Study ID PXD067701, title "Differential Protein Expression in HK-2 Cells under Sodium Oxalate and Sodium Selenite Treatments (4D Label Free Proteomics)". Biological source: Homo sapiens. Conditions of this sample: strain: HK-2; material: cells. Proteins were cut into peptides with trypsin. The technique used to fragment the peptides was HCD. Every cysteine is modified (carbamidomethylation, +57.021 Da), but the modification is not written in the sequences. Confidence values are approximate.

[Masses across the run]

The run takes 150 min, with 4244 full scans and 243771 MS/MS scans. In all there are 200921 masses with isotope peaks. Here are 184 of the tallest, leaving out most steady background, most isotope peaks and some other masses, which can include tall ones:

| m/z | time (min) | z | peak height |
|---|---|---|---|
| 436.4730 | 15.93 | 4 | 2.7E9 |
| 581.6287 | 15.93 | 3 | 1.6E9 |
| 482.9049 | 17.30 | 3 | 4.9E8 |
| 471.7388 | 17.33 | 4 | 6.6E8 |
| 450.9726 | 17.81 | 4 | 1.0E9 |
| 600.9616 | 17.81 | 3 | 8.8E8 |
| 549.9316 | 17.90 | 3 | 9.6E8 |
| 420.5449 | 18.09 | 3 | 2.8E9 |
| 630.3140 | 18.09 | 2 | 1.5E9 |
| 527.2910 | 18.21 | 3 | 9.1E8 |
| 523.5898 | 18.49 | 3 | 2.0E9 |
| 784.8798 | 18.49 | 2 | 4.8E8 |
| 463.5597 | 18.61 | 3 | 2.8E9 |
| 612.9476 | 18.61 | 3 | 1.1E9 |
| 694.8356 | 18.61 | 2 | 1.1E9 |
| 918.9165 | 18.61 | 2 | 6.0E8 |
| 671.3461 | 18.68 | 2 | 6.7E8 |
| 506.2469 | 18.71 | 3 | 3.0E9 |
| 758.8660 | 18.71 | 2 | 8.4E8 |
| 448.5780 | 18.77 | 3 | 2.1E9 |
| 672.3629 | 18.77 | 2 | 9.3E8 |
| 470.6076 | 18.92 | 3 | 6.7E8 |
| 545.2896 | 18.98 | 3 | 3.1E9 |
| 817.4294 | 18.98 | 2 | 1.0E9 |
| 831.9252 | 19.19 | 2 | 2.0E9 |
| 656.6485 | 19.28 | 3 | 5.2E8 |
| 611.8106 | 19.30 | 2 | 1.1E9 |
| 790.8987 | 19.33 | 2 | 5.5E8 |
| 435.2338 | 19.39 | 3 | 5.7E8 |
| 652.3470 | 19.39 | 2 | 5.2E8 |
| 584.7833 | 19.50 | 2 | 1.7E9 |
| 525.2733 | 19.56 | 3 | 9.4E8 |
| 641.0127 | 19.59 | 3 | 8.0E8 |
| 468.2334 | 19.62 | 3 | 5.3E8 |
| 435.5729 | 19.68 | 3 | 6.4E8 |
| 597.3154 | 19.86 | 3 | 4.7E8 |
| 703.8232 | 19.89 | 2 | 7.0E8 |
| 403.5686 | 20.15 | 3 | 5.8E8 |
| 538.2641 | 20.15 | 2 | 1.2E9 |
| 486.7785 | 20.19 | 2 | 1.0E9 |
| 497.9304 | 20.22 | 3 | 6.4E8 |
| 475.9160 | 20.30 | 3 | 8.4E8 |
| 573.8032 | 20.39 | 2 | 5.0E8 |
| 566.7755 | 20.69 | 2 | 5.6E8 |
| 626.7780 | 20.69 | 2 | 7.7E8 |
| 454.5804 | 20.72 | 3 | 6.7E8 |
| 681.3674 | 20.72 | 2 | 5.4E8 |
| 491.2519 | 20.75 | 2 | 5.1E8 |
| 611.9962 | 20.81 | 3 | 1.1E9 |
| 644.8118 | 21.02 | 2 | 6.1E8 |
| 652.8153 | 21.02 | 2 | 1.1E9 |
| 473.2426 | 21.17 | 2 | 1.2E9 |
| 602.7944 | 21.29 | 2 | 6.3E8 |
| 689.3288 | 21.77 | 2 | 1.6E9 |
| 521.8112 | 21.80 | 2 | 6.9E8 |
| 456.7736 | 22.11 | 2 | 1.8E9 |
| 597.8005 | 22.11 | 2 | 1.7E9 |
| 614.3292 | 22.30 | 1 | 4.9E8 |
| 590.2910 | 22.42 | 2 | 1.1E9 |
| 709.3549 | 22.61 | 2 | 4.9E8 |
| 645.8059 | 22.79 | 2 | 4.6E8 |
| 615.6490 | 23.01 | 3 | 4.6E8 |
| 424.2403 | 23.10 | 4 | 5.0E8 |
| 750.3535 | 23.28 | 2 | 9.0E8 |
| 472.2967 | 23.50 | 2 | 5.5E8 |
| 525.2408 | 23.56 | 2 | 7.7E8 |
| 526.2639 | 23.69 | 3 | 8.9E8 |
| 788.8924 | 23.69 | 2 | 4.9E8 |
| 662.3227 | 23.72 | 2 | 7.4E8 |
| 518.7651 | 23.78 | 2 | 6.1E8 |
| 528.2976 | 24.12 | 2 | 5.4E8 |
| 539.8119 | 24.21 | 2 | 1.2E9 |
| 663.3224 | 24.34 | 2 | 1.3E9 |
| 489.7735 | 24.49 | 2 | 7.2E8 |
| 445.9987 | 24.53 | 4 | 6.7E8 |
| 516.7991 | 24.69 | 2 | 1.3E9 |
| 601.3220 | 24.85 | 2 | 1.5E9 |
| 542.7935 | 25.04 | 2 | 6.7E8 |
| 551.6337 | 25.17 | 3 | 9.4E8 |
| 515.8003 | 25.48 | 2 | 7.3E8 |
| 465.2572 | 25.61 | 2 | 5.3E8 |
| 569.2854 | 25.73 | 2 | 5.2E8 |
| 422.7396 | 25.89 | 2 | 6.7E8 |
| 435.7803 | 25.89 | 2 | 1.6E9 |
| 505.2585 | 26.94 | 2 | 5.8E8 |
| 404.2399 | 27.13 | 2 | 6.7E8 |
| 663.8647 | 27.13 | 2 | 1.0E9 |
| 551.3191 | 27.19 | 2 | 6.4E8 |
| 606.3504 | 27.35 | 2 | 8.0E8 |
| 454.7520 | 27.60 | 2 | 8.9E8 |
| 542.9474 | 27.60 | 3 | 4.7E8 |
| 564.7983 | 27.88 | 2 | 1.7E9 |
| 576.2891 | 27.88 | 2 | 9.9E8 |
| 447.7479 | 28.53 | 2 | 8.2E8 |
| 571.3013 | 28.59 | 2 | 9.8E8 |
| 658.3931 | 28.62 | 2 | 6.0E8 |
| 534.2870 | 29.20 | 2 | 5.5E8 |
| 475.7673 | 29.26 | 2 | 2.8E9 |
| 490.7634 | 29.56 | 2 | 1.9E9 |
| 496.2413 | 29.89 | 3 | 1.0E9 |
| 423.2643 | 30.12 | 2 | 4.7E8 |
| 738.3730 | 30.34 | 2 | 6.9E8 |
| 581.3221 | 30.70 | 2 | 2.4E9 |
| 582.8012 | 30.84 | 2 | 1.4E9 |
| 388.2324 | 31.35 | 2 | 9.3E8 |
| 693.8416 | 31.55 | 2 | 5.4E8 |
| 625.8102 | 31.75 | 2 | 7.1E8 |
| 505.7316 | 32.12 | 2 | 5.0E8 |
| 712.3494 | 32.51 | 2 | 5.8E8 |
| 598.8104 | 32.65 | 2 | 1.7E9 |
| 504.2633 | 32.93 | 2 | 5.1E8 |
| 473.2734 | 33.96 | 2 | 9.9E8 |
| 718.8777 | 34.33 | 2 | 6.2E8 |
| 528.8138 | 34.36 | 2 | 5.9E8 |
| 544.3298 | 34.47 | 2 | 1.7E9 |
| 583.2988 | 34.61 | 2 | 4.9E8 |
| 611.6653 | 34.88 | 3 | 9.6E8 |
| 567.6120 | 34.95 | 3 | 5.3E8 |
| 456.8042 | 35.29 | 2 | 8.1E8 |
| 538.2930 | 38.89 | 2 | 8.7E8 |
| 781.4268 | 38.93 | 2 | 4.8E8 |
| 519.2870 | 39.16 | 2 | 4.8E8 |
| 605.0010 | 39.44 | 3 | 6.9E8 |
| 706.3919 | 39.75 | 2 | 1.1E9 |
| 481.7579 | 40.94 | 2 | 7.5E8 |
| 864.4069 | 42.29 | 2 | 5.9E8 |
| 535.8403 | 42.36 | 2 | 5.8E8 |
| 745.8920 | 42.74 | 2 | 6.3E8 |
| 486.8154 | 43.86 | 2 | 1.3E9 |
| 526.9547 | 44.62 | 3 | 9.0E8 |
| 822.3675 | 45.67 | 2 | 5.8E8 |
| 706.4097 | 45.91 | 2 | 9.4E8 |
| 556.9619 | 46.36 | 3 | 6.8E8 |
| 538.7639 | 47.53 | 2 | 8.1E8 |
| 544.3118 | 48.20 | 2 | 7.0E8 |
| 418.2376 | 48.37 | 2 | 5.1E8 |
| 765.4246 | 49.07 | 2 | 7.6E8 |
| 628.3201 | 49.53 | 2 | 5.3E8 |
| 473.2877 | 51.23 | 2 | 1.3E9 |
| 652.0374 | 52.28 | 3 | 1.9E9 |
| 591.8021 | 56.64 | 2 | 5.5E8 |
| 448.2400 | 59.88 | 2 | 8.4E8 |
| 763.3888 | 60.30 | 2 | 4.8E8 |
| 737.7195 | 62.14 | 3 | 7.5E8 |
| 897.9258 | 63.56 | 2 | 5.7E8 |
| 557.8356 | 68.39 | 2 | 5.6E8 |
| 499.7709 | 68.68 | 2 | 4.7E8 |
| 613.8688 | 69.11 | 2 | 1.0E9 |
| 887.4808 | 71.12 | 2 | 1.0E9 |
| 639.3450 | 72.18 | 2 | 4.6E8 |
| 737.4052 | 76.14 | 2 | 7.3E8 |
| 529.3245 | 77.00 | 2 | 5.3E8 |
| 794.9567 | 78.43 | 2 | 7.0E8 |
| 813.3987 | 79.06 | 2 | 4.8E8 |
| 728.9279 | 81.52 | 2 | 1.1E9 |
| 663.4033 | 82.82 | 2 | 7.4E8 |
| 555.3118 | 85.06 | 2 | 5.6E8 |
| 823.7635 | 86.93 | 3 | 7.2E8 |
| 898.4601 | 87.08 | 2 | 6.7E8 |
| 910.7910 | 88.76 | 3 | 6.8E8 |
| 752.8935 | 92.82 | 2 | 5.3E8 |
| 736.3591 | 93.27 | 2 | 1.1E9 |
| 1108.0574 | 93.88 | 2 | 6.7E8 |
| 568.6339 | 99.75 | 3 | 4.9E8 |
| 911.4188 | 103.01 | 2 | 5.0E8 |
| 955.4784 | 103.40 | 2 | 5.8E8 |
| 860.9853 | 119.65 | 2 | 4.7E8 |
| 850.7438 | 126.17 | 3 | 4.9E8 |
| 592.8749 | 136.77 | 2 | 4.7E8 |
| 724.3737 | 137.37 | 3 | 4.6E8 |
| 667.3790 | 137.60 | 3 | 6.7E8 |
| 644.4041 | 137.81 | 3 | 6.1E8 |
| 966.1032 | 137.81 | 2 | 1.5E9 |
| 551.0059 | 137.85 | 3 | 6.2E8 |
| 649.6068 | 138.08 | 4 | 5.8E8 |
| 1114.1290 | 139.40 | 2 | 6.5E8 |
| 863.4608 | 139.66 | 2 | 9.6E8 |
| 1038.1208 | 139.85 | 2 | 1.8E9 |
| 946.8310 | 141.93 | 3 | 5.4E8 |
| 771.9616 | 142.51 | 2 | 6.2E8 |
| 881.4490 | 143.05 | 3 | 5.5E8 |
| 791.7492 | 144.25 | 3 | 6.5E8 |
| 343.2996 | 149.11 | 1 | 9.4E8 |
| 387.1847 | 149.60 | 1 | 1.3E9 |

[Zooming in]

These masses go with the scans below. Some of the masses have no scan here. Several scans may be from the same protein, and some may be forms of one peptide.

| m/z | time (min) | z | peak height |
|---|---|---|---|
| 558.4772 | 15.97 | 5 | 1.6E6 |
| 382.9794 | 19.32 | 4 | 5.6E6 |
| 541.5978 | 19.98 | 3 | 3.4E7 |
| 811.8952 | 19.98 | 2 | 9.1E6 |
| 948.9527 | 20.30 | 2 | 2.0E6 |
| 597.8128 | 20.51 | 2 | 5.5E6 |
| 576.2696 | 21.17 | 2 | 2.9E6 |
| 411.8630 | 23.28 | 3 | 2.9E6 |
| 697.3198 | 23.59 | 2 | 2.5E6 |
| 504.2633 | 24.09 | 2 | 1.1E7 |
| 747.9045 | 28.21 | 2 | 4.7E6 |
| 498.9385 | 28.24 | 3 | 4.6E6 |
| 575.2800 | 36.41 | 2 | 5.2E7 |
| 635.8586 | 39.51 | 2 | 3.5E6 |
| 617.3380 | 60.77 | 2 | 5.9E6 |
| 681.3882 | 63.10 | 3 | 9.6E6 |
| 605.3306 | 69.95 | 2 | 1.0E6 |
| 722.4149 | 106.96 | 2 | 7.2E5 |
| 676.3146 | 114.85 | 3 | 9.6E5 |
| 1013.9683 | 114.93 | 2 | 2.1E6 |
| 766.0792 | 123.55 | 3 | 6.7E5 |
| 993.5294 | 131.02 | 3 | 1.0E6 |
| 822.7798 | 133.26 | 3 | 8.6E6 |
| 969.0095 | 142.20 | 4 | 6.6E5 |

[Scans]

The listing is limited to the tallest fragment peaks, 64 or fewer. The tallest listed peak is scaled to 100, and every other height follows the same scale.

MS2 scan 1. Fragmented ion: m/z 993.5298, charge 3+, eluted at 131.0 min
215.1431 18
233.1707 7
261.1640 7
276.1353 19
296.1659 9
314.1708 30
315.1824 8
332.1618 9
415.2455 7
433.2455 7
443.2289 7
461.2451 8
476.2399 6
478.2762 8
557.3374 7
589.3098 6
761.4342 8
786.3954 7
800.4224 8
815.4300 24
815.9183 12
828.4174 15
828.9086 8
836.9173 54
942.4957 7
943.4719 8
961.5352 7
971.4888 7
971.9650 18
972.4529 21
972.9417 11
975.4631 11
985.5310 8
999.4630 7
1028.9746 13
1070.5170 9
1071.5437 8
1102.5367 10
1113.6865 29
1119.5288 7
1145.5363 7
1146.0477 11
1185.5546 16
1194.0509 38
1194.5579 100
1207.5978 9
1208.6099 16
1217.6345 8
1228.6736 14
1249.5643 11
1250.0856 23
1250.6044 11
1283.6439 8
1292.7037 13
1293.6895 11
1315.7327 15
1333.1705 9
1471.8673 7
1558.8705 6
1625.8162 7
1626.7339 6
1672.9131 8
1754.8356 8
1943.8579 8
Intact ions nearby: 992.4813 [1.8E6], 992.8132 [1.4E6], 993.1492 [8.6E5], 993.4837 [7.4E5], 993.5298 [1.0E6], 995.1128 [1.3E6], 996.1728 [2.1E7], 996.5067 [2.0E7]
Peak annotations:
y9+: 1113.6865
y9++: 557.3374
y11+ +SD: 1315.7327
y14+ +SGV: 1558.8705
y24++: 1333.1705
b2+ +TL: 215.1431
y22-NH3++: 1208.6099
b19-H2O++: 972.9417
Proposed sequence: TLVTMGYSTEHSISGVSDPFLQVQILR
P(correct): 60%
Other possibilities: nothing close
From: AP-1 complex subunit gamma-like 2 (AP1G2, O75843), if the peptide is right

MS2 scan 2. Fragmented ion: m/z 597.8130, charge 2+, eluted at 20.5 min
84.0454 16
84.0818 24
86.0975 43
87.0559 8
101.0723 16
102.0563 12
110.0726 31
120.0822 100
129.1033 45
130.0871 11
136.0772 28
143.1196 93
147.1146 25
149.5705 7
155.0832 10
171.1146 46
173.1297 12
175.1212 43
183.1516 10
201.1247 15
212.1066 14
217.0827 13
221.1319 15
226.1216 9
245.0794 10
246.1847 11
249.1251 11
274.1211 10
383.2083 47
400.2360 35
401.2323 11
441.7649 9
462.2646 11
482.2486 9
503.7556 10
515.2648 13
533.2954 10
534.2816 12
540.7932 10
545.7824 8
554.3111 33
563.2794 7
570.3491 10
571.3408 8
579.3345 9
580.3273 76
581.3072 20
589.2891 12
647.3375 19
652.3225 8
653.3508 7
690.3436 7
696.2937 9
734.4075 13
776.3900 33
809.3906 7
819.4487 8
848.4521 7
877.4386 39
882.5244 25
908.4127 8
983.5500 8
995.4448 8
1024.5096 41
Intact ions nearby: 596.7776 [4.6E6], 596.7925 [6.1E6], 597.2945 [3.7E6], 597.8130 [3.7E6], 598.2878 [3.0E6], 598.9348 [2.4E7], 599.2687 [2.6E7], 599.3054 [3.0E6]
Peak annotations:
y1+ +K: 147.1146
y2+ +V: 246.1847
y4+ +SE: 462.2646
y5+ +A: 533.2954
y6+ +N: 647.3375
y7+ +E: 776.3900
y8+ +T: 877.4386
y9+ +F: 1024.5096
b2+ +AV: 171.1146
y1-H2O+: 129.1033
y1-NH3+: 130.0871
y9-H2O++: 503.7556
a2+: 143.1196
imm(E-H2O): 84.0454
imm(K-NH3): 84.0818
imm(N): 87.0559
imm(E): 102.0563
imm(F): 120.0822
Proposed sequence: AVFTENASEVK
P(correct): 99%
Other possibilities: nothing close
From: Large ribosomal subunit protein uL1m (MRPL1, Q9BYD6)

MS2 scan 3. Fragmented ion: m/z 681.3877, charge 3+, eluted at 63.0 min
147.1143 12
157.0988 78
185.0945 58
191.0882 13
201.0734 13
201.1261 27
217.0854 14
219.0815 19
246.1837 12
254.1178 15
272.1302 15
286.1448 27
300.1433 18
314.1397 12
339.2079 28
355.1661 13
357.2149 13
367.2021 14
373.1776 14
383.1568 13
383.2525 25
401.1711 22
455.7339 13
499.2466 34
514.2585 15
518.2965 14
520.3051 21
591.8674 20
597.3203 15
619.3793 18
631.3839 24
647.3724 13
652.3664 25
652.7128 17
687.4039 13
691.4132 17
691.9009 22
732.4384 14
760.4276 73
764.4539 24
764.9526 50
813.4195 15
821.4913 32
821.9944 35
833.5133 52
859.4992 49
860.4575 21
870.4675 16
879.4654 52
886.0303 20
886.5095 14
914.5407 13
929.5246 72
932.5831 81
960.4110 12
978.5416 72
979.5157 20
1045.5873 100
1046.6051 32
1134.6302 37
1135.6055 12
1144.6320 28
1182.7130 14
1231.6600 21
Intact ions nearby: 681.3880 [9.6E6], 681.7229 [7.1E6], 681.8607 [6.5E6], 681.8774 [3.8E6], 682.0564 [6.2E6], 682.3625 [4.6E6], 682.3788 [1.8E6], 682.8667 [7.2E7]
Peak annotations:
y1+ +K: 147.1143
y2+ +V: 246.1837
y4+ +HH: 520.3051
y5+ +V: 619.3793
y7+ +TI: 833.5133
y8+ +V: 932.5831
y10+ +HI: 1182.7130
y10++: 591.8674
y12++ +AQ: 691.4132
y13++ +F: 764.9526
y14++ +L: 821.4913
y15++ +E: 886.0303
y16++ +S: 929.5246
b2+ +SP: 185.0945
b3+ +S: 272.1302
b4+ +E: 401.1711
b5+ +L: 514.2585
b9++: 499.2466
y11-NH3++: 647.3724
b3-H2O+: 254.1178
b4-H2O+: 383.1568
a2+: 157.0988
a4+: 373.1776
PSE internal: 314.1397
y14++ iso1: 821.9944
Proposed sequence: SPSELFAQHIVTIVHHVK
P(correct): 99%
Other possibilities: nothing close
From: Thyroid hormone receptor-associated protein 3 (THRAP3, Q9Y2W1)
Further peaks fit a co-eluting peptide: MSVDAVEIETLR, 2+, precursor 681.86. Ions: b2+ 219.0815, y4+ 518.2965, y5+ 631.3839, y6+ 760.4276, y7+ 859.4992, y10+ 1144.6320, y11+ 1231.6600

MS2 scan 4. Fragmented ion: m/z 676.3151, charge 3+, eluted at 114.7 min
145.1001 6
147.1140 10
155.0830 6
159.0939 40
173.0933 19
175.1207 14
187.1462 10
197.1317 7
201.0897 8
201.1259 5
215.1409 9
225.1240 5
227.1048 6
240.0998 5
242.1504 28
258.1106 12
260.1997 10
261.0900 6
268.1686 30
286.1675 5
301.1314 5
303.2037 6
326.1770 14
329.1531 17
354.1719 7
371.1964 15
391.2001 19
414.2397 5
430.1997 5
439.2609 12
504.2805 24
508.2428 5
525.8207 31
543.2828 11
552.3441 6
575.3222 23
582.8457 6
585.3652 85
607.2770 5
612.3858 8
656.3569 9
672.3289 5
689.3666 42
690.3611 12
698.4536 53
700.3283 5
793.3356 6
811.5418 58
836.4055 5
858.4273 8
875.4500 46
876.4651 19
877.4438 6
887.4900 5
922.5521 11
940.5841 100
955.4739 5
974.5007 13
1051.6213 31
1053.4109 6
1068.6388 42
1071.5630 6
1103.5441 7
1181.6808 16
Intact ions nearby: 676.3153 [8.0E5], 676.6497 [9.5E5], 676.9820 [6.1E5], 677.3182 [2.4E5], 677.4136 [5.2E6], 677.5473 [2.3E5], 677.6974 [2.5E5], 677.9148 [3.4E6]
Peak annotations:
y1+ +R: 175.1207
y3+ +SE: 391.2001
y4+ +I: 504.2805
y5+ +A: 575.3222
y6+ +N: 689.3666
y7+ +W: 875.4500
y8+ +V: 974.5007
y9+ +E: 1103.5441
b2+ +AE: 201.0897
b3+ +Q: 329.1531
b7+: 793.3356
b9+ +ME: 1053.4109
y6-NH3+: 672.3289
y7-NH3+: 858.4273
y9-H2O++: 543.2828
a2+: 173.0933
imm(W): 159.0939
Proposed sequence: AEQMFGEMEVWNAISER
P(correct): 99%
Other possibilities: nothing close
From: Pre-mRNA-processing factor 40 homolog A (PRPF40A, O75400)

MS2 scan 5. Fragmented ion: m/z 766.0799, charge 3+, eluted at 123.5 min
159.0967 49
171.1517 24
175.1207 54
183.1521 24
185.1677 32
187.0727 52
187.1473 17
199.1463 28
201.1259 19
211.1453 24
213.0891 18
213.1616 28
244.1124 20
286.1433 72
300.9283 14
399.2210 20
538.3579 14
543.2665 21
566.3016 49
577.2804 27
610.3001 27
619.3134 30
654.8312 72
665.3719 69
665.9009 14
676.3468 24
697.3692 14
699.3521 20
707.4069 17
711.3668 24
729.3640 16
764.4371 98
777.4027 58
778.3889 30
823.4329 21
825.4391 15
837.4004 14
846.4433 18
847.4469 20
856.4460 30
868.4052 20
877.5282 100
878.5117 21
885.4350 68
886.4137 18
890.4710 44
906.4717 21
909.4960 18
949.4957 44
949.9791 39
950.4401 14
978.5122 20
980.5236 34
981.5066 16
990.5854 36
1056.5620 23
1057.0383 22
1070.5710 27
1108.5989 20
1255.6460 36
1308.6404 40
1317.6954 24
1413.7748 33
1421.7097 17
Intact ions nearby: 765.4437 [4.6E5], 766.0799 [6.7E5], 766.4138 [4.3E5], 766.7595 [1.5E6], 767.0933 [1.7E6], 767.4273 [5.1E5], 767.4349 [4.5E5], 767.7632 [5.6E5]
Peak annotations:
y1+ +R: 175.1207
y4+ +LLH: 538.3579
y7+ +QQD: 909.4960
y8+ +A: 980.5236
y9+ +Q: 1108.5989
y10+ +F: 1255.6460
y13++ +GQL: 777.4027
y15++ +GT: 856.4460
y16++ +W: 949.4957
b2+ +DA: 187.0727
b3+ +V: 286.1433
b4+ +I: 399.2210
y10-H2O++: 619.3134
y11-NH3++: 676.3468
y15-H2O++: 847.4469
Proposed sequence: DAVIWGTGQLFQAQQDLLHR
P(correct): 99%
Other possibilities: nothing close
From: Nuclear pore complex protein Nup160 (NUP160, Q12769)

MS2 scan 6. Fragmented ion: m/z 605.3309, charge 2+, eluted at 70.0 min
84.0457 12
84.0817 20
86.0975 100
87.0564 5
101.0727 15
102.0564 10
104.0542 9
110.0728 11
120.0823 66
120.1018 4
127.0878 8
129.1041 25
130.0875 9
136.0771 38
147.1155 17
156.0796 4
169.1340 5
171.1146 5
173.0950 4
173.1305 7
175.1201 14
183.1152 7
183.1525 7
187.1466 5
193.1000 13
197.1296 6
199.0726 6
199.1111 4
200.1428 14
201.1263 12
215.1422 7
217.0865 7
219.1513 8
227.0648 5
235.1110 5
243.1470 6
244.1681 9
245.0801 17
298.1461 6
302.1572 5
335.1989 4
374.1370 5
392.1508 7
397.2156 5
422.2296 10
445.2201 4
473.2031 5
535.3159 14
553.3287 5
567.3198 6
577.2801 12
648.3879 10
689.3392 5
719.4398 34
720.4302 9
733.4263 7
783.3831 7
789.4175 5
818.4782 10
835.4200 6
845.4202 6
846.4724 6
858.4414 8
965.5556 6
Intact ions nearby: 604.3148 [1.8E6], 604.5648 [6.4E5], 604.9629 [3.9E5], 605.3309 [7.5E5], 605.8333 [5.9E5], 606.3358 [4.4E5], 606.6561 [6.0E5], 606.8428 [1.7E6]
Peak annotations:
y1+ +K: 147.1155
y3+ +ST: 335.1989
y4+ +S: 422.2296
y5+ +I: 535.3159
y7+ +AI: 719.4398
b2+ +ED: 245.0801
b3+ +F: 392.1508
y1-H2O+: 129.1041
y1-NH3+: 130.0875
b3-H2O+: 374.1370
a1+: 102.0564
a2+: 217.0865
VA internal: 171.1146
IS-CO internal: 173.1305
IS-H2O internal: 183.1152
IS internal: 201.1263
imm(E-H2O): 84.0457
imm(K-NH3): 84.0817
imm(L/I): 86.0975
imm(F): 120.0823
Proposed sequence: EDFVAIISSTK
P(correct): 99%
Other possibilities: nothing close
From: Pre-mRNA-processing factor 40 homolog A (PRPF40A, O75400)

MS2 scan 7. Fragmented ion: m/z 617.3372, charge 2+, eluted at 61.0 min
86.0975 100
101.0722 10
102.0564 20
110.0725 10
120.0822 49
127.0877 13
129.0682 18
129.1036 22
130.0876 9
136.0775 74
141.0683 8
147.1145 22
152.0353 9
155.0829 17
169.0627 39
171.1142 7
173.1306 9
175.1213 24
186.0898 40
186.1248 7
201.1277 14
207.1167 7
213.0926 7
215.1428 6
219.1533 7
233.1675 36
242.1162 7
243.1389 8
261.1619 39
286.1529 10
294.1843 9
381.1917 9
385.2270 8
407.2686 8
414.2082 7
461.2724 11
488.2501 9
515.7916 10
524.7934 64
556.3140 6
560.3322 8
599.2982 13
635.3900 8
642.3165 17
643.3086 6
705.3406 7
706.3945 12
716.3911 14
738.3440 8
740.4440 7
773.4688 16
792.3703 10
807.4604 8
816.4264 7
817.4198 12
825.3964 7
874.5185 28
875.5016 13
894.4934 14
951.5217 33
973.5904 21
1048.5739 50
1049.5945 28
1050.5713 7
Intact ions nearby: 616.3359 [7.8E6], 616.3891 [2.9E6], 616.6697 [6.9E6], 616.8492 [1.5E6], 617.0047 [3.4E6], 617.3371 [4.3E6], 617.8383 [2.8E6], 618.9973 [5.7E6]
Peak annotations:
y1+ +K: 147.1145
y2+ +F: 294.1843
y3+ +L: 407.2686
y5+ +LD: 635.3900
y7+ +TA: 807.4604
y8+ +S: 894.4934
y9+ +G: 951.5217
y10+ +P: 1048.5739
y10++: 524.7934
b2+ +GQ: 186.0898
y1-H2O+: 129.1036
y1-NH3+: 130.0876
y10-H2O++: 515.7916
b2-NH3+: 169.0627
PGS internal: 242.1162
imm(L/I): 86.0975
imm(Q): 101.0722
imm(F): 120.0822
Proposed sequence: GQPGSTALDLFK
P(correct): 99%
Other possibilities: nothing close
From: Pre-mRNA-processing factor 40 homolog A (PRPF40A, O75400)

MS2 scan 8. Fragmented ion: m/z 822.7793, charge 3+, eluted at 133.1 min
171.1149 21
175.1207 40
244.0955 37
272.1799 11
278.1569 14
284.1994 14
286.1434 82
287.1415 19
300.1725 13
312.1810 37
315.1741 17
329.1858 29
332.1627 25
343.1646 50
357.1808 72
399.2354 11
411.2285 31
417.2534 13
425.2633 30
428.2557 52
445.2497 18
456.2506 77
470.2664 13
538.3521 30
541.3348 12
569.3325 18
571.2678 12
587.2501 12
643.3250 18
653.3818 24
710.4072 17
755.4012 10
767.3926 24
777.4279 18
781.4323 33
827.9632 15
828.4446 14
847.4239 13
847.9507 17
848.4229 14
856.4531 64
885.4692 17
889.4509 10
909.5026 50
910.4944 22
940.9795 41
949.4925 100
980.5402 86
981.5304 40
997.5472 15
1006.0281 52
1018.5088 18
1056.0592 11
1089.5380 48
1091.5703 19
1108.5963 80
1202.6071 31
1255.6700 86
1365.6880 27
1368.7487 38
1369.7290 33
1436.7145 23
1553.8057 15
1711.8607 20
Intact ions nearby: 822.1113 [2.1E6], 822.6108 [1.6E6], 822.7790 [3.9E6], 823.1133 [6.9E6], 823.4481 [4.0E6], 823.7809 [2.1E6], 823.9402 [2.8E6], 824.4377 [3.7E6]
Relative to scan 5, this peptide measures about 170.10 Da heavier. Recurring here: that scan's y1+, y4+, y7+, y8+, y9+, y10+, y15++ and y16++. Shifted by that mass: scan 5's b2+ to 357.1808 (b4+ here), b3+ to 456.2506 (b5+ here), b4+ to 569.3325 (b6+ here).
Peak annotations:
y1+ +R: 175.1207
y2+ +H: 312.1810
y3+ +L: 425.2633
y4+ +L: 538.3521
y5+ +D: 653.3818
y6+ +Q: 781.4323
y7+ +Q: 909.5026
y8+ +A: 980.5402
y9+ +Q: 1108.5963
y10+ +F: 1255.6700
y11+ +L: 1368.7487
y13+ +GQ: 1553.8057
y13++: 777.4279
y15++ +GT: 856.4531
y16++ +W: 949.4925
y17++ +I: 1006.0281
b2+ +LG: 171.1149
b3+ +D: 286.1434
b4+ +A: 357.1808
b5+ +V: 456.2506
b6+ +I: 569.3325
b7+ +W: 755.4012
y9-NH3+: 1091.5703
y15-NH3++: 847.9507
y16-NH3++: 940.9795
a4+: 329.1858
a5+: 428.2557
QD internal: 244.0955
IW-CO internal: 272.1799
AVI internal: 284.1994
IW internal: 300.1725
GDAV internal: 343.1646
QDLL internal: 470.2664
Proposed sequence: LGDAVIWGTGQLFQAQQDLLHR
P(correct): 99%
Other possibilities: nothing close
From: Nuclear pore complex protein Nup160 (NUP160, Q12769)

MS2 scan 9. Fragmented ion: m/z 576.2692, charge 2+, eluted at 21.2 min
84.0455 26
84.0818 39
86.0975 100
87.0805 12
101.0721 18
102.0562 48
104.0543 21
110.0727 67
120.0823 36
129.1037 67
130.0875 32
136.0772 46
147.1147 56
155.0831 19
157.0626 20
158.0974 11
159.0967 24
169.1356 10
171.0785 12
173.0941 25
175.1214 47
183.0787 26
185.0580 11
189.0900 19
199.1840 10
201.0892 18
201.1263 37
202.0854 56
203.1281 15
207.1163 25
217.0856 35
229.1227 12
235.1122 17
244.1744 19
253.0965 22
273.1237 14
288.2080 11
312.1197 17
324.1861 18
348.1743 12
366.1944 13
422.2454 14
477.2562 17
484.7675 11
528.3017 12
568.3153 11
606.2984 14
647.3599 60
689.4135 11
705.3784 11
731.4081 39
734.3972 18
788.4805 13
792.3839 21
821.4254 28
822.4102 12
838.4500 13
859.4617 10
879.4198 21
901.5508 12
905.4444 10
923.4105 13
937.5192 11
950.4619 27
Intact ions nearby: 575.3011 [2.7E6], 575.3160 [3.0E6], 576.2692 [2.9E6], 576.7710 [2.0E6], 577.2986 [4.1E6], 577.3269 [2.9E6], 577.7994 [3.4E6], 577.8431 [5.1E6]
Peak annotations:
y1+ +K: 147.1147
y4+ +QAM: 477.2562
y5+ +E: 606.2984
y6+ +W: 792.3839
y7+ +S: 879.4198
y8+ +A: 950.4619
b2+ +SN: 202.0854
b3+ +A: 273.1237
y1-H2O+: 129.1037
y1-NH3+: 130.0875
b2-NH3+: 185.0580
imm(E-H2O): 84.0455
imm(K-NH3): 84.0818
imm(Q): 101.0721
imm(E): 102.0562
imm(M): 104.0543
imm(W): 159.0967
Proposed sequence: SNASWEQAMK
P(correct): 99%
Other possibilities: nothing close
From: Pre-mRNA-processing factor 40 homolog A (PRPF40A, O75400) (or a close relative)

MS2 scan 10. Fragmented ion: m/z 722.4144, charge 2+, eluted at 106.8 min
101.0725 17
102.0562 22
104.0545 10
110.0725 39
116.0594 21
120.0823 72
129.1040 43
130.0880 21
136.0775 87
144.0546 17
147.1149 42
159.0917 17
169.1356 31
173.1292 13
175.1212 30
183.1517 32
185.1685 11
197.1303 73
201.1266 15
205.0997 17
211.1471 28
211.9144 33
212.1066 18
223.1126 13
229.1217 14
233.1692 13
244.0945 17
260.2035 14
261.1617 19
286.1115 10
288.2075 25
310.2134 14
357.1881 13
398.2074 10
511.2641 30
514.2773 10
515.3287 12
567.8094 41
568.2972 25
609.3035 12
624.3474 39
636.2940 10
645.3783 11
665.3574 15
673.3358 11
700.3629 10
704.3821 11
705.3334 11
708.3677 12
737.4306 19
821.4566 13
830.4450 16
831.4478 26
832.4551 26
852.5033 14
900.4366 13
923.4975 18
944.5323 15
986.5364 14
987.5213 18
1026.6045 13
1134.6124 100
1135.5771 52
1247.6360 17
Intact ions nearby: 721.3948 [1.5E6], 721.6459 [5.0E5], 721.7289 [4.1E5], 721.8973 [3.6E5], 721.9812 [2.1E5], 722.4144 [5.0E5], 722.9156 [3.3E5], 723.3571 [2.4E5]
Peak annotations:
y1+ +K: 147.1149
y4+ +NSY: 511.2641
y5+ +I: 624.3474
y6+ +L: 737.4306
y7+ +W: 923.4975
y9++ +PN: 567.8094
b2+ +VP: 197.1303
b3+ +L: 310.2134
b10+: 1134.6124
y1-H2O+: 129.1040
y1-NH3+: 130.0880
a2+: 169.1356
imm(Y): 136.0775
imm(W): 159.0917
Proposed sequence: VPLPNWLINSYK
P(correct): 99%
Other possibilities: nothing close
From: Nuclear pore complex protein Nup160 (NUP160, Q12769)

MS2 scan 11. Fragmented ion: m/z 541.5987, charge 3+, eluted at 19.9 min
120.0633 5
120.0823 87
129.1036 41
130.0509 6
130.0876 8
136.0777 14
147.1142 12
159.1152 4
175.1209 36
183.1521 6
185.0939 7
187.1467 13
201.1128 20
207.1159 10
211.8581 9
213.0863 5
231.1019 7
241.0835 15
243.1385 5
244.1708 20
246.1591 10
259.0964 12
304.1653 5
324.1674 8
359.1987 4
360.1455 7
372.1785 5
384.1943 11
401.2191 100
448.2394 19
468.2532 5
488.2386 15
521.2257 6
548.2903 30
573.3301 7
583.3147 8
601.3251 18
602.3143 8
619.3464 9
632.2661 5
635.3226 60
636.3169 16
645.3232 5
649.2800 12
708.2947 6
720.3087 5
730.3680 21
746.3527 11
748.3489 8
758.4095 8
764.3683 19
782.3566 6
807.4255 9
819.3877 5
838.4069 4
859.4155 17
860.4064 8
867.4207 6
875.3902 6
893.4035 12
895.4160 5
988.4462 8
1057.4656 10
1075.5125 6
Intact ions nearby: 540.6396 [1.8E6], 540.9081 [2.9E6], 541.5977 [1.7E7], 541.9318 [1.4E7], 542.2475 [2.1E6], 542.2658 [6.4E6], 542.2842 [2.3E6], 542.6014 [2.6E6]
Peak annotations:
y1+ +R: 175.1209
y2+ +E: 304.1653
y3+ +P: 401.2191
y3++: 201.1128
y4+ +F: 548.2903
y5+ +S: 635.3226
y6+ +E: 764.3683
y7+ +E: 893.4035
b3+ +KTE: 359.1987
b4+ +E: 488.2386
b5+ +L: 601.3251
b6+ +E: 730.3680
b7+ +E: 859.4155
b8+ +E: 988.4462
y3-NH3+: 384.1943
y6-H2O+: 746.3527
y7-H2O+: 875.3902
b5-H2O+: 583.3147
a5+: 573.3301
TE internal: 231.1019
EE-H2O internal: 241.0835
EL internal: 243.1385
EE internal: 259.0964
TEE internal: 360.1455
EEL internal: 372.1785
imm(F): 120.0823
Proposed sequence: KTEELEEESFPER
P(correct): 99%
Other possibilities: nothing close
From: Thyroid hormone receptor-associated protein 3 (THRAP3, Q9Y2W1)

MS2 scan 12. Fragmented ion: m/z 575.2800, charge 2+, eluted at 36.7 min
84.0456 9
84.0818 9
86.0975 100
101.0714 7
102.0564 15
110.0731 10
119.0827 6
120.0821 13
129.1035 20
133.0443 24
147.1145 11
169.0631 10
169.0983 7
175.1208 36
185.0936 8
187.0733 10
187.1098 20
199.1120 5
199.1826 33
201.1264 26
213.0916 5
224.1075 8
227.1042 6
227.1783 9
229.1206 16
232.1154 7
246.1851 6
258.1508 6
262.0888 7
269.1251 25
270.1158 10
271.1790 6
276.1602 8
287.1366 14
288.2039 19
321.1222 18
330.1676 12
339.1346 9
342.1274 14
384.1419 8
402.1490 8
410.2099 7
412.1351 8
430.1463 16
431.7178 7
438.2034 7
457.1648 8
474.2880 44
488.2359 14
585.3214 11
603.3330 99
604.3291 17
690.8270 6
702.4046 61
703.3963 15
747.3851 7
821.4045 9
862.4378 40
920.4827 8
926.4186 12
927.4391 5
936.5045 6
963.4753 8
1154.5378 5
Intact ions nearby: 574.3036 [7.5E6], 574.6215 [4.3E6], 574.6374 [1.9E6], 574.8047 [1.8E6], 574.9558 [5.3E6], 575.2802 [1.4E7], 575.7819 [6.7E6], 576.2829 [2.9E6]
Peak annotations:
y1+ +R: 175.1208
y2+ +L: 288.2039
y3+ +W: 474.2880
y4+ +E: 603.3330
y5+ +V: 702.4046
y6+ +C: 862.4378
y6++: 431.7178
y7+ +T: 963.4753
b2+ +EG: 187.0733
y2-NH3+: 271.1790
y4-H2O+: 585.3214
b2-H2O+: 169.0631
b3-H2O+: 270.1158
b4-H2O+: 430.1463
a1+: 102.0564
VE-CO internal: 201.1264
VE internal: 229.1206
TC internal: 262.0888
imm(E-H2O): 84.0456
imm(L/I): 86.0975
imm(C(cam)): 133.0443
Proposed sequence: EGTCVEWLR
P(correct): 99%
Other possibilities: nothing close
From: HLA class I histocompatibility antigen, C alpha chain (HLA-C, P10321)

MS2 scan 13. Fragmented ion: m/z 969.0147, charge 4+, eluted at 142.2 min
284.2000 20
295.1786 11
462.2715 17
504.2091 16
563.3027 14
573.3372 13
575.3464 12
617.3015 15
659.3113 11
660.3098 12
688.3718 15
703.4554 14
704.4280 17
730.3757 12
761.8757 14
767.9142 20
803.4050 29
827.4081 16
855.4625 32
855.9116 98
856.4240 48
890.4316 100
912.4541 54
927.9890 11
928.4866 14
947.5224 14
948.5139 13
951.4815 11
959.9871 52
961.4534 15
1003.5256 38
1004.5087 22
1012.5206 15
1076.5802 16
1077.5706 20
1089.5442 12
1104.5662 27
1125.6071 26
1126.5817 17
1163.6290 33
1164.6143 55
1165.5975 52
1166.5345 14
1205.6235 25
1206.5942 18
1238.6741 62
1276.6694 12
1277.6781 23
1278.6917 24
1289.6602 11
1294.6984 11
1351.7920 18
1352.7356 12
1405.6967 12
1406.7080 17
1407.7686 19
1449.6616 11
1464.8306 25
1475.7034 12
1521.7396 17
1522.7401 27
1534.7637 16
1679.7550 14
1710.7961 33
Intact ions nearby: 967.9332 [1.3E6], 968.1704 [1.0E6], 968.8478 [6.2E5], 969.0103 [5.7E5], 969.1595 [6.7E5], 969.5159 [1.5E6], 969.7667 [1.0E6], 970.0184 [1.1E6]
Peak annotations:
y5+: 573.3372
y6+ +D: 688.3718
y7+ +D: 803.4050
y8+ +S: 890.4316
y9+ +I: 1003.5256
y10+ +T: 1104.5662
y11+ +T: 1205.6235
y13+ +DE: 1449.6616
y15+ +TE: 1679.7550
b11+: 1238.6741
b12+ +L: 1351.7920
b13+ +L: 1464.8306
y12-NH3++: 659.3113
PYEN internal: 504.2091
PYENL internal: 617.3015
Proposed sequence: LIPSSLVDHLYLLPYENLLTEDETTISDDVDIAR
P(correct): 90%
Other possibilities: nothing close
From: Nuclear pore complex protein Nup160 (NUP160, Q12769)

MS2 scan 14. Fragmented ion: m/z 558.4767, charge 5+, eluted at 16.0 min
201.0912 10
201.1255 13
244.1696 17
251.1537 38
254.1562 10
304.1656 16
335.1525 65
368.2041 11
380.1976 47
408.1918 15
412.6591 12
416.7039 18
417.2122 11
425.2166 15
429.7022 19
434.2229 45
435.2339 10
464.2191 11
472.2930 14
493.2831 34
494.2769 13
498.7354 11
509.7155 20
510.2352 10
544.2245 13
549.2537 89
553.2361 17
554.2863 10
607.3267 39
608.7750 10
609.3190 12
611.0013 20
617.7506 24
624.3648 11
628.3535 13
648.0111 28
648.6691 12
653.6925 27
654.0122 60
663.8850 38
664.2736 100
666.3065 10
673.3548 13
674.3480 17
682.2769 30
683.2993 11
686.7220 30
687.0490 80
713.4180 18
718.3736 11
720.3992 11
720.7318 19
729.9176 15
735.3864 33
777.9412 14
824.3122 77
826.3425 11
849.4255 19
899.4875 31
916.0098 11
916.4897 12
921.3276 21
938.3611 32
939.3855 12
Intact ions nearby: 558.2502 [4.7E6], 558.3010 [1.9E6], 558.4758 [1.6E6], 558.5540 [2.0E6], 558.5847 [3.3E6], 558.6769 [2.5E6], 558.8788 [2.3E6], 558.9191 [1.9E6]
Peak annotations:
y6+: 674.3480
y8+ +PK: 899.4875
y11++ +EVK: 628.3535
y12++ +A: 663.8850
y13++ +V: 713.4180
y14++ +E: 777.9412
b9++: 429.7022
b10++ +C: 509.7155
b11++ +S: 553.2361
b12++ +E: 617.7506
b13++ +E: 682.2769
y2-NH3+: 201.1255
b11-H2O++: 544.2245
Proposed sequence: HAATHGPADCSEEVAEVKPKPETEAK
P(correct): 90%
Other possibilities: nothing close
From: Zinc finger protein 668 (ZNF668, Q96K58)

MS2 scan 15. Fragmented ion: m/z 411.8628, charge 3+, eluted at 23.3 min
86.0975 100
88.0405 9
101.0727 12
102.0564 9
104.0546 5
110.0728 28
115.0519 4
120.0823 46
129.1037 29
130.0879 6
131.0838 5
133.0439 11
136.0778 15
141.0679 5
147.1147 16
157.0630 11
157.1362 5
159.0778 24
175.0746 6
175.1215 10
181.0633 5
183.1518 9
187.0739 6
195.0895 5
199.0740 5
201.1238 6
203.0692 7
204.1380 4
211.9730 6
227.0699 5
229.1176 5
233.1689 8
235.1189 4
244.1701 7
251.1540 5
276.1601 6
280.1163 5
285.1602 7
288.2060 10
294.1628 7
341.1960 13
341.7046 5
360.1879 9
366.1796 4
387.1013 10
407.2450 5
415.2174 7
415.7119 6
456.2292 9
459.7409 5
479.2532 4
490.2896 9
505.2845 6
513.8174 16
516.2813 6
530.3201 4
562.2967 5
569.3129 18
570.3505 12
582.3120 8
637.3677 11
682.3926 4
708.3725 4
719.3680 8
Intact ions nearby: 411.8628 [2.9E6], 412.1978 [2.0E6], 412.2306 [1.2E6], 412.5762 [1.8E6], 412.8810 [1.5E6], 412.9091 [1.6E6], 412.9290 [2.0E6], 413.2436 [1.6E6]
Peak annotations:
y1+ +K: 147.1147
y2+ +G: 204.1380
y3+ +H: 341.1960
y4+ +D: 456.2292
y5+ +L: 569.3129
y5++: 285.1602
y6+ +I: 682.3926
y6++: 341.7046
y1-H2O+: 129.1037
y1-NH3+: 130.0879
y5-H2O++: 276.1601
b2-H2O+: 227.0699
b3-H2O+: 387.1013
a1+: 102.0564
HG internal: 195.0895
imm(L/I): 86.0975
imm(D): 88.0405
imm(H): 110.0728
imm(F): 120.0823
imm(C(cam)): 133.0439
Proposed sequence: EDCFILDHGK
P(correct): 99%
Other possibilities: nothing close
From: Gelsolin (GSN, P06396)

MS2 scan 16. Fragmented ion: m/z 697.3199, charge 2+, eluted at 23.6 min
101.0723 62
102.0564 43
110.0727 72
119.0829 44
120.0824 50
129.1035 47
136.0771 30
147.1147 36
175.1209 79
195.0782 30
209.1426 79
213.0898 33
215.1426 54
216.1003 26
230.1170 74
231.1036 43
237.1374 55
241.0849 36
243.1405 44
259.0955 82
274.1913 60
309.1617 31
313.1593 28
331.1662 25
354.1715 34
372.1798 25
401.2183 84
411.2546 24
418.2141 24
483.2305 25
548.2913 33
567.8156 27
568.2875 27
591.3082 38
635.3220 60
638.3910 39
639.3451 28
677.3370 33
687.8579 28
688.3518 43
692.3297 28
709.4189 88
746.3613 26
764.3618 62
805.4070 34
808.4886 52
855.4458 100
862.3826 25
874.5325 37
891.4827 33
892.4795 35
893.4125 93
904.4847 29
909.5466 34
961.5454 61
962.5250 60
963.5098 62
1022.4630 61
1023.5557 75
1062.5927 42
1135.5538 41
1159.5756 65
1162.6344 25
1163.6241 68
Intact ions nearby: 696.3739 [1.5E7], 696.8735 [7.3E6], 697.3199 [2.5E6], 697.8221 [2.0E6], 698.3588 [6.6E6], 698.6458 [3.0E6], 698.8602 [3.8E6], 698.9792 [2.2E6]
Compared with scan 11, the neutral mass is about 229.15 Da lighter. Shared peaks include that scan's y1+, y3+, y4+, y5+, y6+ and y7+. Moved by the same mass: that scan's b4+ to 259.0955 (b2+ here), b5+ to 372.1798 (b3+ here).
Peak annotations:
y1+ +R: 175.1209
y3+ +PE: 401.2183
y4+ +F: 548.2913
y5+ +S: 635.3220
y6+ +E: 764.3618
y7+ +E: 893.4125
y8+ +E: 1022.4630
y9+ +L: 1135.5538
b2+ +EE: 259.0955
b3+ +L: 372.1798
y5-H2O++: 309.1617
y6-H2O+: 746.3613
b2-H2O+: 241.0849
b3-H2O+: 354.1715
a1+: 102.0564
a2+: 231.1036
imm(F): 120.0824
Proposed sequence: EELEEESFPER
P(correct): 99%
Other possibilities: nothing close
From: Thyroid hormone receptor-associated protein 3 (THRAP3, Q9Y2W1)

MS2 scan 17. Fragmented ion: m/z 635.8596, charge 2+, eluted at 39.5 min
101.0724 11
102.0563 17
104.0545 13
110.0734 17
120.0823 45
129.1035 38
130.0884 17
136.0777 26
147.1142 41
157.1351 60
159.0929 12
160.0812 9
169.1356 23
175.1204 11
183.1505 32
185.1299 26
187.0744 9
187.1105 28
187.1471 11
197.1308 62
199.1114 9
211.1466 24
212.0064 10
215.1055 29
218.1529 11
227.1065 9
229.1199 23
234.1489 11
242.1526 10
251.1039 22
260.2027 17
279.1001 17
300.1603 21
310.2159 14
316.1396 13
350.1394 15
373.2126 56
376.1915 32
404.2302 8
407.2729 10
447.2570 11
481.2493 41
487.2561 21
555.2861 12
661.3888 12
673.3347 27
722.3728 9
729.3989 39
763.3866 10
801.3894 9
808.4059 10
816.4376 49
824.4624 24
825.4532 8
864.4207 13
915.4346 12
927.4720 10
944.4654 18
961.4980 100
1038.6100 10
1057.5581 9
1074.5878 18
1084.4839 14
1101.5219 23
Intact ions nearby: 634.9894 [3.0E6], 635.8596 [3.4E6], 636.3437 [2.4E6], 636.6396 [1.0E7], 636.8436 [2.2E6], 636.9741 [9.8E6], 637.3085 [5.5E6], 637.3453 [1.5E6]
Peak annotations:
y1+ +K: 147.1142
y2+ +A: 218.1529
y7+: 763.3866
y9+ +PT: 961.4980
y9++: 481.2493
y10+ +L: 1074.5878
b2+ +VP: 197.1308
b3+ +L: 310.2159
b4+ +P: 407.2729
y1-H2O+: 129.1035
y1-NH3+: 130.0884
y9-NH3+: 944.4654
y10-NH3+: 1057.5581
a2+: 169.1356
imm(E): 102.0563
Proposed sequence: VPLPTELSSEAK
P(correct): 99%
Other possibilities: nothing close
From: MICOS complex subunit MIC27 (APOOL, Q6UXV4)

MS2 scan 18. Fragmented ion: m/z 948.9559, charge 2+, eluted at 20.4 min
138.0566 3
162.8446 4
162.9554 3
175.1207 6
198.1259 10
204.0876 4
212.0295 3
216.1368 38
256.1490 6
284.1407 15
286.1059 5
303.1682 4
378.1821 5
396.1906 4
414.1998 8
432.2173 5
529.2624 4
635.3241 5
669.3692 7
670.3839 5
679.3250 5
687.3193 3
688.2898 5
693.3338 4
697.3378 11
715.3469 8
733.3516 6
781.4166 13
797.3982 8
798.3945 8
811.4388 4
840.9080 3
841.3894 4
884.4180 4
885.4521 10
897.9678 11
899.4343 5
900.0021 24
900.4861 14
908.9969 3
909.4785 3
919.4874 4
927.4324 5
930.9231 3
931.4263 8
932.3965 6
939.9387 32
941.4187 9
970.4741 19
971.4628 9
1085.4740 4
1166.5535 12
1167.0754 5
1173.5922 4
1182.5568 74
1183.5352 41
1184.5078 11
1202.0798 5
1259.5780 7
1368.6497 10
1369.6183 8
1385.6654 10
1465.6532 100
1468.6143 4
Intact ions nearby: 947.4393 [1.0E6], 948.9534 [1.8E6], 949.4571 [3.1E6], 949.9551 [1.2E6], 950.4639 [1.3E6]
Peak annotations:
y1+ +R: 175.1207
y7+: 635.3241
y8+ +Y: 798.3945
y9+ +T: 899.4343
y10+ +A: 970.4741
y11+ +D: 1085.4740
y12+ +P: 1182.5568
y13+ +W: 1368.6497
y14+ +P: 1465.6532
y14++: 733.3516
y15++ +K: 797.3982
y16++ +S: 840.9080
y17++ +S: 884.4180
b4+: 432.2173
b5+ +P: 529.2624
b6+ +W: 715.3469
b8+ +PD: 927.4324
b3-H2O+: 286.1059
b4-H2O+: 414.1998
b6-H2O+: 697.3378
parent-H2O++: 939.9387
SK-H2O internal: 198.1259
SK internal: 216.1368
PW-CO internal: 256.1490
PW internal: 284.1407
SSK internal: 303.1682
Proposed sequence: ESSKPWPDATYGTGSASR
P(correct): 99%
Other possibilities: nothing close
From: Thyroid hormone receptor-associated protein 3 (THRAP3, Q9Y2W1)

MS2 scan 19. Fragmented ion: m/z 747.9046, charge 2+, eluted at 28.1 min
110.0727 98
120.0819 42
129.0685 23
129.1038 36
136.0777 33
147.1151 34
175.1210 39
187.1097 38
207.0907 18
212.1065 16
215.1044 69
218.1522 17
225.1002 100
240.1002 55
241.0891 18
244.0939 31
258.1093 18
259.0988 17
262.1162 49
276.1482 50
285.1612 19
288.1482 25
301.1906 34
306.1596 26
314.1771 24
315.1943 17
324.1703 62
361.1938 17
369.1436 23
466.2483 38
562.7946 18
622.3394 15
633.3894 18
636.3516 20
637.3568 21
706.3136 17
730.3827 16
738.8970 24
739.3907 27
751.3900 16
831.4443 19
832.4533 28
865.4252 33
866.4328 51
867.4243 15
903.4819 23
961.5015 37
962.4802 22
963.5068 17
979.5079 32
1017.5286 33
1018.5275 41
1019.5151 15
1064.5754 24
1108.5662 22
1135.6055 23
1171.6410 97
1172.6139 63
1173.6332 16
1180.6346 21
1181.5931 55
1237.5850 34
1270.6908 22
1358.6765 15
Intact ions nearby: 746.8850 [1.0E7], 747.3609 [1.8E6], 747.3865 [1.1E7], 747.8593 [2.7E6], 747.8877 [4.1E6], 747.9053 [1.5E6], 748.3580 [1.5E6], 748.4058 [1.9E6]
Against scan 17, this peptide measures about 224.09 Da heavier. The peaks in common include scan 17's y1+, y2+ and y9+.
Peak annotations:
y1+ +K: 147.1151
y2+ +A: 218.1522
y9+: 961.5015
y11+ +PL: 1171.6410
y12+ +V: 1270.6908
b2+ +HS: 225.1002
b3+ +V: 324.1703
y1-H2O+: 129.1038
b2-H2O+: 207.0907
b3-H2O+: 306.1596
parent-H2O++: 738.8970
parent-NH3++: 739.3907
imm(H): 110.0727
Proposed sequence: HSVPLPTELSSEAK
P(correct): 90%
Other possibilities: nothing close
From: MICOS complex subunit MIC27 (APOOL, Q6UXV4)

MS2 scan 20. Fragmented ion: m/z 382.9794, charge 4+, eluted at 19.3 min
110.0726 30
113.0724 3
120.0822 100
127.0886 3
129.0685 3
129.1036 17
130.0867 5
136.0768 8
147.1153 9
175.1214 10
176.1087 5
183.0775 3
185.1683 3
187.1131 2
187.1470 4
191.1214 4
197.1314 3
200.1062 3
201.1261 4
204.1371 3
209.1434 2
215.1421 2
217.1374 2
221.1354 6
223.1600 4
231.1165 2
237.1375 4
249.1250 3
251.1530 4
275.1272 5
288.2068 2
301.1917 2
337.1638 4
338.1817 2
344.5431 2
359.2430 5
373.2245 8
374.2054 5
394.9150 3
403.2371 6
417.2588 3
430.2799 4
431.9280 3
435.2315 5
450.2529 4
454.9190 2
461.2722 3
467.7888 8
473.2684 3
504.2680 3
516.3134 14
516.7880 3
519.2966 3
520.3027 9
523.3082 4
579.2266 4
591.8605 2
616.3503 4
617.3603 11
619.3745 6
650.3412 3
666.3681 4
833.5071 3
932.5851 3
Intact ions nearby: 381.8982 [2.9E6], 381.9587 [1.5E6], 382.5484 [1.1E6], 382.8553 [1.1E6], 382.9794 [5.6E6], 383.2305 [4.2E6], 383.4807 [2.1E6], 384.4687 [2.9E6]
Against scan 3, the neutral mass is about 513.25 Da lighter. Recurring here: scan 3's y1+, y4+, y5+, y7+, y8+ and y10++.
Peak annotations:
y1+ +K: 147.1153
y4+ +HHV: 520.3027
y5+ +V: 619.3745
y7+ +TI: 833.5071
y7++: 417.2588
y8+ +V: 932.5851
y10++ +HI: 591.8605
y10+++: 394.9150
y12+++ +AQ: 461.2722
y1-H2O+: 129.1036
y1-NH3+: 130.0867
a2+: 191.1214
TI-CO internal: 187.1470
TI-H2O internal: 197.1314
AQ internal: 200.1062
VT internal: 201.1261
VH-CO internal: 209.1434
TI internal: 215.1421
HI-CO internal: 223.1600
VH internal: 237.1375
HI internal: 251.1530
HH internal: 275.1272
AQH internal: 337.1638
AQHI internal: 450.2529
VHHV internal: 473.2684
imm(H): 110.0726
imm(F): 120.0822
Proposed sequence: FAQHIVTIVHHVK
P(correct): 75%
Other possibilities: nothing close
From: Thyroid hormone receptor-associated protein 3 (THRAP3, Q9Y2W1), if the peptide is right

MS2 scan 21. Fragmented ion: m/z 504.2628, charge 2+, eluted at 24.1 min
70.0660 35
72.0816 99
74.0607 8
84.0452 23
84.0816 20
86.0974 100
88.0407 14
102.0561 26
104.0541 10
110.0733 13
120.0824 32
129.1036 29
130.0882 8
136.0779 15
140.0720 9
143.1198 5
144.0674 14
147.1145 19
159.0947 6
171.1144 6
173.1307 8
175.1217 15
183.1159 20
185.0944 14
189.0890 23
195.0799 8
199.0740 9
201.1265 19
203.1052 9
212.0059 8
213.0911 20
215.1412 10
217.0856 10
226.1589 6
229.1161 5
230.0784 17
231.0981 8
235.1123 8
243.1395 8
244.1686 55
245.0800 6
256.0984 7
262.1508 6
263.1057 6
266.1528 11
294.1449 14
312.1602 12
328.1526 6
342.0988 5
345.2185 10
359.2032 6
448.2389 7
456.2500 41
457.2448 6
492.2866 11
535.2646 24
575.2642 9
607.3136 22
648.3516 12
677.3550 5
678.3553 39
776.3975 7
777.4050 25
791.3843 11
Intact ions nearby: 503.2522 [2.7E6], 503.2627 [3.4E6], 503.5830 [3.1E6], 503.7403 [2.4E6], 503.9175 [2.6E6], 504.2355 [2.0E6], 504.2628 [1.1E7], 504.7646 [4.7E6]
Peak annotations:
y1+ +K: 147.1145
y2+ +P: 244.1686
y3+ +T: 345.2185
y4+ +F: 492.2866
y5+ +D: 607.3136
y6+ +A: 678.3553
b2+ +ET: 231.0981
y1-H2O+: 129.1036
y1-NH3+: 130.0882
y2-H2O+: 226.1589
b2-H2O+: 213.0911
b3-H2O+: 312.1602
a1+: 102.0561
a2+: 203.1052
imm(P): 70.0660
imm(V): 72.0816
imm(T): 74.0607
imm(E-H2O): 84.0452
imm(K-NH3): 84.0816
imm(D): 88.0407
imm(F): 120.0824
Proposed sequence: ETVADFTPK
P(correct): 99%
Other possibilities: nothing close
From: Pre-mRNA-processing factor 40 homolog A (PRPF40A, O75400)

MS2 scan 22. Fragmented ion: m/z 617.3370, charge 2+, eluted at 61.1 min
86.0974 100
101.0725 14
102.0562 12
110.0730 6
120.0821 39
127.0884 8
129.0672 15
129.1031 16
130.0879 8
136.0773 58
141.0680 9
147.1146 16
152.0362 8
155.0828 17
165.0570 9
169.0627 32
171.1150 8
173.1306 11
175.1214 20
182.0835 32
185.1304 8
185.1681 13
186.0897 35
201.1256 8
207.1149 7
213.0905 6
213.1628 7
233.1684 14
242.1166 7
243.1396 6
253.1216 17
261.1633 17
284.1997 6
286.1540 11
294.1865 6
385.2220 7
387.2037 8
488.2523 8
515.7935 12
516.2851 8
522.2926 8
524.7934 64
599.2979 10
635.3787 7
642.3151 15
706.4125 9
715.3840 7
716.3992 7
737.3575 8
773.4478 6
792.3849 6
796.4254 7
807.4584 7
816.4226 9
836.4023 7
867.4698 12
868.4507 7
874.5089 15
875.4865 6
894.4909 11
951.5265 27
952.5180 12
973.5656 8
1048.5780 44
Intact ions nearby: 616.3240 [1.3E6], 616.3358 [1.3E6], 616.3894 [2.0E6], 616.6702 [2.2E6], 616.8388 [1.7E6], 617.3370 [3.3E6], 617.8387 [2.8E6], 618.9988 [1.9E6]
The same precursor as scan 7 and at about the same time. The peaks in common include that scan's y1+, y2+, y5+, y7+, y8+, y9+, y10+ and y10++.
Peak annotations:
y1+ +K: 147.1146
y2+ +F: 294.1865
y4+ +DL: 522.2926
y5+ +L: 635.3787
y6+ +A: 706.4125
y7+ +T: 807.4584
y8+ +S: 894.4909
y9+ +G: 951.5265
y10+ +P: 1048.5780
y10++: 524.7934
b2+ +GQ: 186.0897
y1-H2O+: 129.1031
y1-NH3+: 130.0879
y10-H2O++: 515.7935
y10-NH3++: 516.2851
b2-NH3+: 169.0627
PG-CO internal: 127.0884
PG internal: 155.0828
AL internal: 185.1304
LF-CO internal: 233.1684
PGS internal: 242.1166
LF internal: 261.1633
imm(L/I): 86.0974
imm(Q): 101.0725
imm(F): 120.0821
Proposed sequence: GQPGSTALDLFK
P(correct): 99%
Other possibilities: nothing close
From: Pre-mRNA-processing factor 40 homolog A (PRPF40A, O75400)

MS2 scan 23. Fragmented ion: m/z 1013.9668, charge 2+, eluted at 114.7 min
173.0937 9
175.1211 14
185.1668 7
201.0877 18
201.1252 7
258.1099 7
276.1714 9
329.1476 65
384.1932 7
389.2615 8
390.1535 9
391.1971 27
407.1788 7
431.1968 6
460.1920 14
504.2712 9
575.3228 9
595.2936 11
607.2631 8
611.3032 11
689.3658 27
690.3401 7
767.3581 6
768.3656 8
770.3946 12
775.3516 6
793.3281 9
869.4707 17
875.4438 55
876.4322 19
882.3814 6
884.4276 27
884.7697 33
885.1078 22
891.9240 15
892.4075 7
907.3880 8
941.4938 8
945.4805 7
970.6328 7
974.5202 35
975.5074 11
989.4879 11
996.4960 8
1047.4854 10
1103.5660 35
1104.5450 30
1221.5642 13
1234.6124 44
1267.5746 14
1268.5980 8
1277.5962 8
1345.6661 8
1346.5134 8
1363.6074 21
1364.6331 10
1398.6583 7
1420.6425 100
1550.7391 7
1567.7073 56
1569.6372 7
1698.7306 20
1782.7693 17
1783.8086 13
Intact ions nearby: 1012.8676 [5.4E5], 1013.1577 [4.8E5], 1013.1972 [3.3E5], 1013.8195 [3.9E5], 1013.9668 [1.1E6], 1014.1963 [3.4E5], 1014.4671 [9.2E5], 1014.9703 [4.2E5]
The same neutral mass as scan 4, at another charge and at about the same time. Shared peaks include scan 4's y1+, y3+, y4+, y5+, y6+, y7+, y8+ and y9+.
Peak annotations:
y1+ +R: 175.1211
y3+ +SE: 391.1971
y4+ +I: 504.2712
y5+ +A: 575.3228
y6+ +N: 689.3658
y7+ +W: 875.4438
y8+ +V: 974.5202
y9+ +E: 1103.5660
y10+ +M: 1234.6124
y11+ +E: 1363.6074
y12+ +G: 1420.6425
y13+ +F: 1567.7073
b2+ +AE: 201.0877
b3+ +Q: 329.1476
b4+ +M: 460.1920
b5+ +F: 607.2631
b7+ +GE: 793.3281
y13-NH3+: 1550.7391
y13-H2O++: 775.3516
a2+: 173.0937
IS internal: 201.1252
EQ internal: 258.1099
QMF internal: 407.1788
Proposed sequence: AEQMFGEMEVWNAISER
P(correct): 99%
Other possibilities: nothing close
From: Pre-mRNA-processing factor 40 homolog A (PRPF40A, O75400)

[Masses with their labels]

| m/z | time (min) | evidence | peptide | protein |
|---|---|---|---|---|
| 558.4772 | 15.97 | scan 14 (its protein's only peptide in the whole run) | HAATHGPADCSEEVAEVKPKPETEAK | ZNF668 (rests on one peptide) |
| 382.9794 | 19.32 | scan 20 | FAQHIVTIVHHVK (uncertain) | THRAP3, if the peptide is right |
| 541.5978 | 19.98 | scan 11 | KTEELEEESFPER | THRAP3 |
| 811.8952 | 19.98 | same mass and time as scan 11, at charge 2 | KTEELEEESFPER | THRAP3 |
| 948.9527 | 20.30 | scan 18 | ESSKPWPDATYGTGSASR | THRAP3 |
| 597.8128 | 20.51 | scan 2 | AVFTENASEVK | MRPL1 |
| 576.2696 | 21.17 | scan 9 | SNASWEQAMK | PRPF40A (or a close relative) |
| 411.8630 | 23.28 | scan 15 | EDCFILDHGK | GSN |
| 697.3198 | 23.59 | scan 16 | EELEEESFPER | THRAP3 |
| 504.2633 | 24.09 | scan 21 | ETVADFTPK | PRPF40A |
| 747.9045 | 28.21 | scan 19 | HSVPLPTELSSEAK | APOOL |
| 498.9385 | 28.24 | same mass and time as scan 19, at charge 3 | HSVPLPTELSSEAK | APOOL |
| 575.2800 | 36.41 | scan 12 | EGTCVEWLR | HLA-C |
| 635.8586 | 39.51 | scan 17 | VPLPTELSSEAK | APOOL |
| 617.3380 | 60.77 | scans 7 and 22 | GQPGSTALDLFK | PRPF40A |
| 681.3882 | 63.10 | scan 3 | SPSELFAQHIVTIVHHVK | THRAP3 |
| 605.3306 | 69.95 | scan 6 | EDFVAIISSTK | PRPF40A |
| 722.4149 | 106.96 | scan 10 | VPLPNWLINSYK | NUP160 |
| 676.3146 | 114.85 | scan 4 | AEQMFGEMEVWNAISER | PRPF40A |
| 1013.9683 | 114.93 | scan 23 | AEQMFGEMEVWNAISER | PRPF40A |
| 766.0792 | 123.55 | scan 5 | DAVIWGTGQLFQAQQDLLHR | NUP160 |
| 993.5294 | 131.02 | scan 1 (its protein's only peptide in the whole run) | TLVTMGYSTEHSISGVSDPFLQVQILR (uncertain) | AP1G2, if the peptide is right (rests on one peptide) |
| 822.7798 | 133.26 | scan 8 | LGDAVIWGTGQLFQAQQDLLHR | NUP160 |
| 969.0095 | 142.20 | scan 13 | LIPSSLVDHLYLLPYENLLTEDETTISDDVDIAR | NUP160 |

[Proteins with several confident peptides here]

- Scans 3, 11, 16 and 18: 4 peptides of Thyroid hormone receptor-associated protein 3 (THRAP3, Q9Y2W1). These scans cover residues 218-235, 486-498 and 622-639 of its 955 residues. Scan 20 may belong here too.
- Scans 4, 6, 7, 9, 21, 22 and 23: 5 peptides of Pre-mRNA-processing factor 40 homolog A (PRPF40A, O75400). These scans cover residues 367-375, 411-420, 486-502, 651-662 and 697-707 of its 957 residues. 1 of the peptides could also come from a close relative.
- Scans 5, 8, 10 and 13: 4 peptides of Nuclear pore complex protein Nup160 (NUP160, Q12769). These scans cover residues 568-601, 744-765 and 1319-1330 of its 1436 residues.
- Scans 17 and 19: 2 peptides of MICOS complex subunit MIC27 (APOOL, Q6UXV4). These scans cover residues 219-232 of its 268 residues.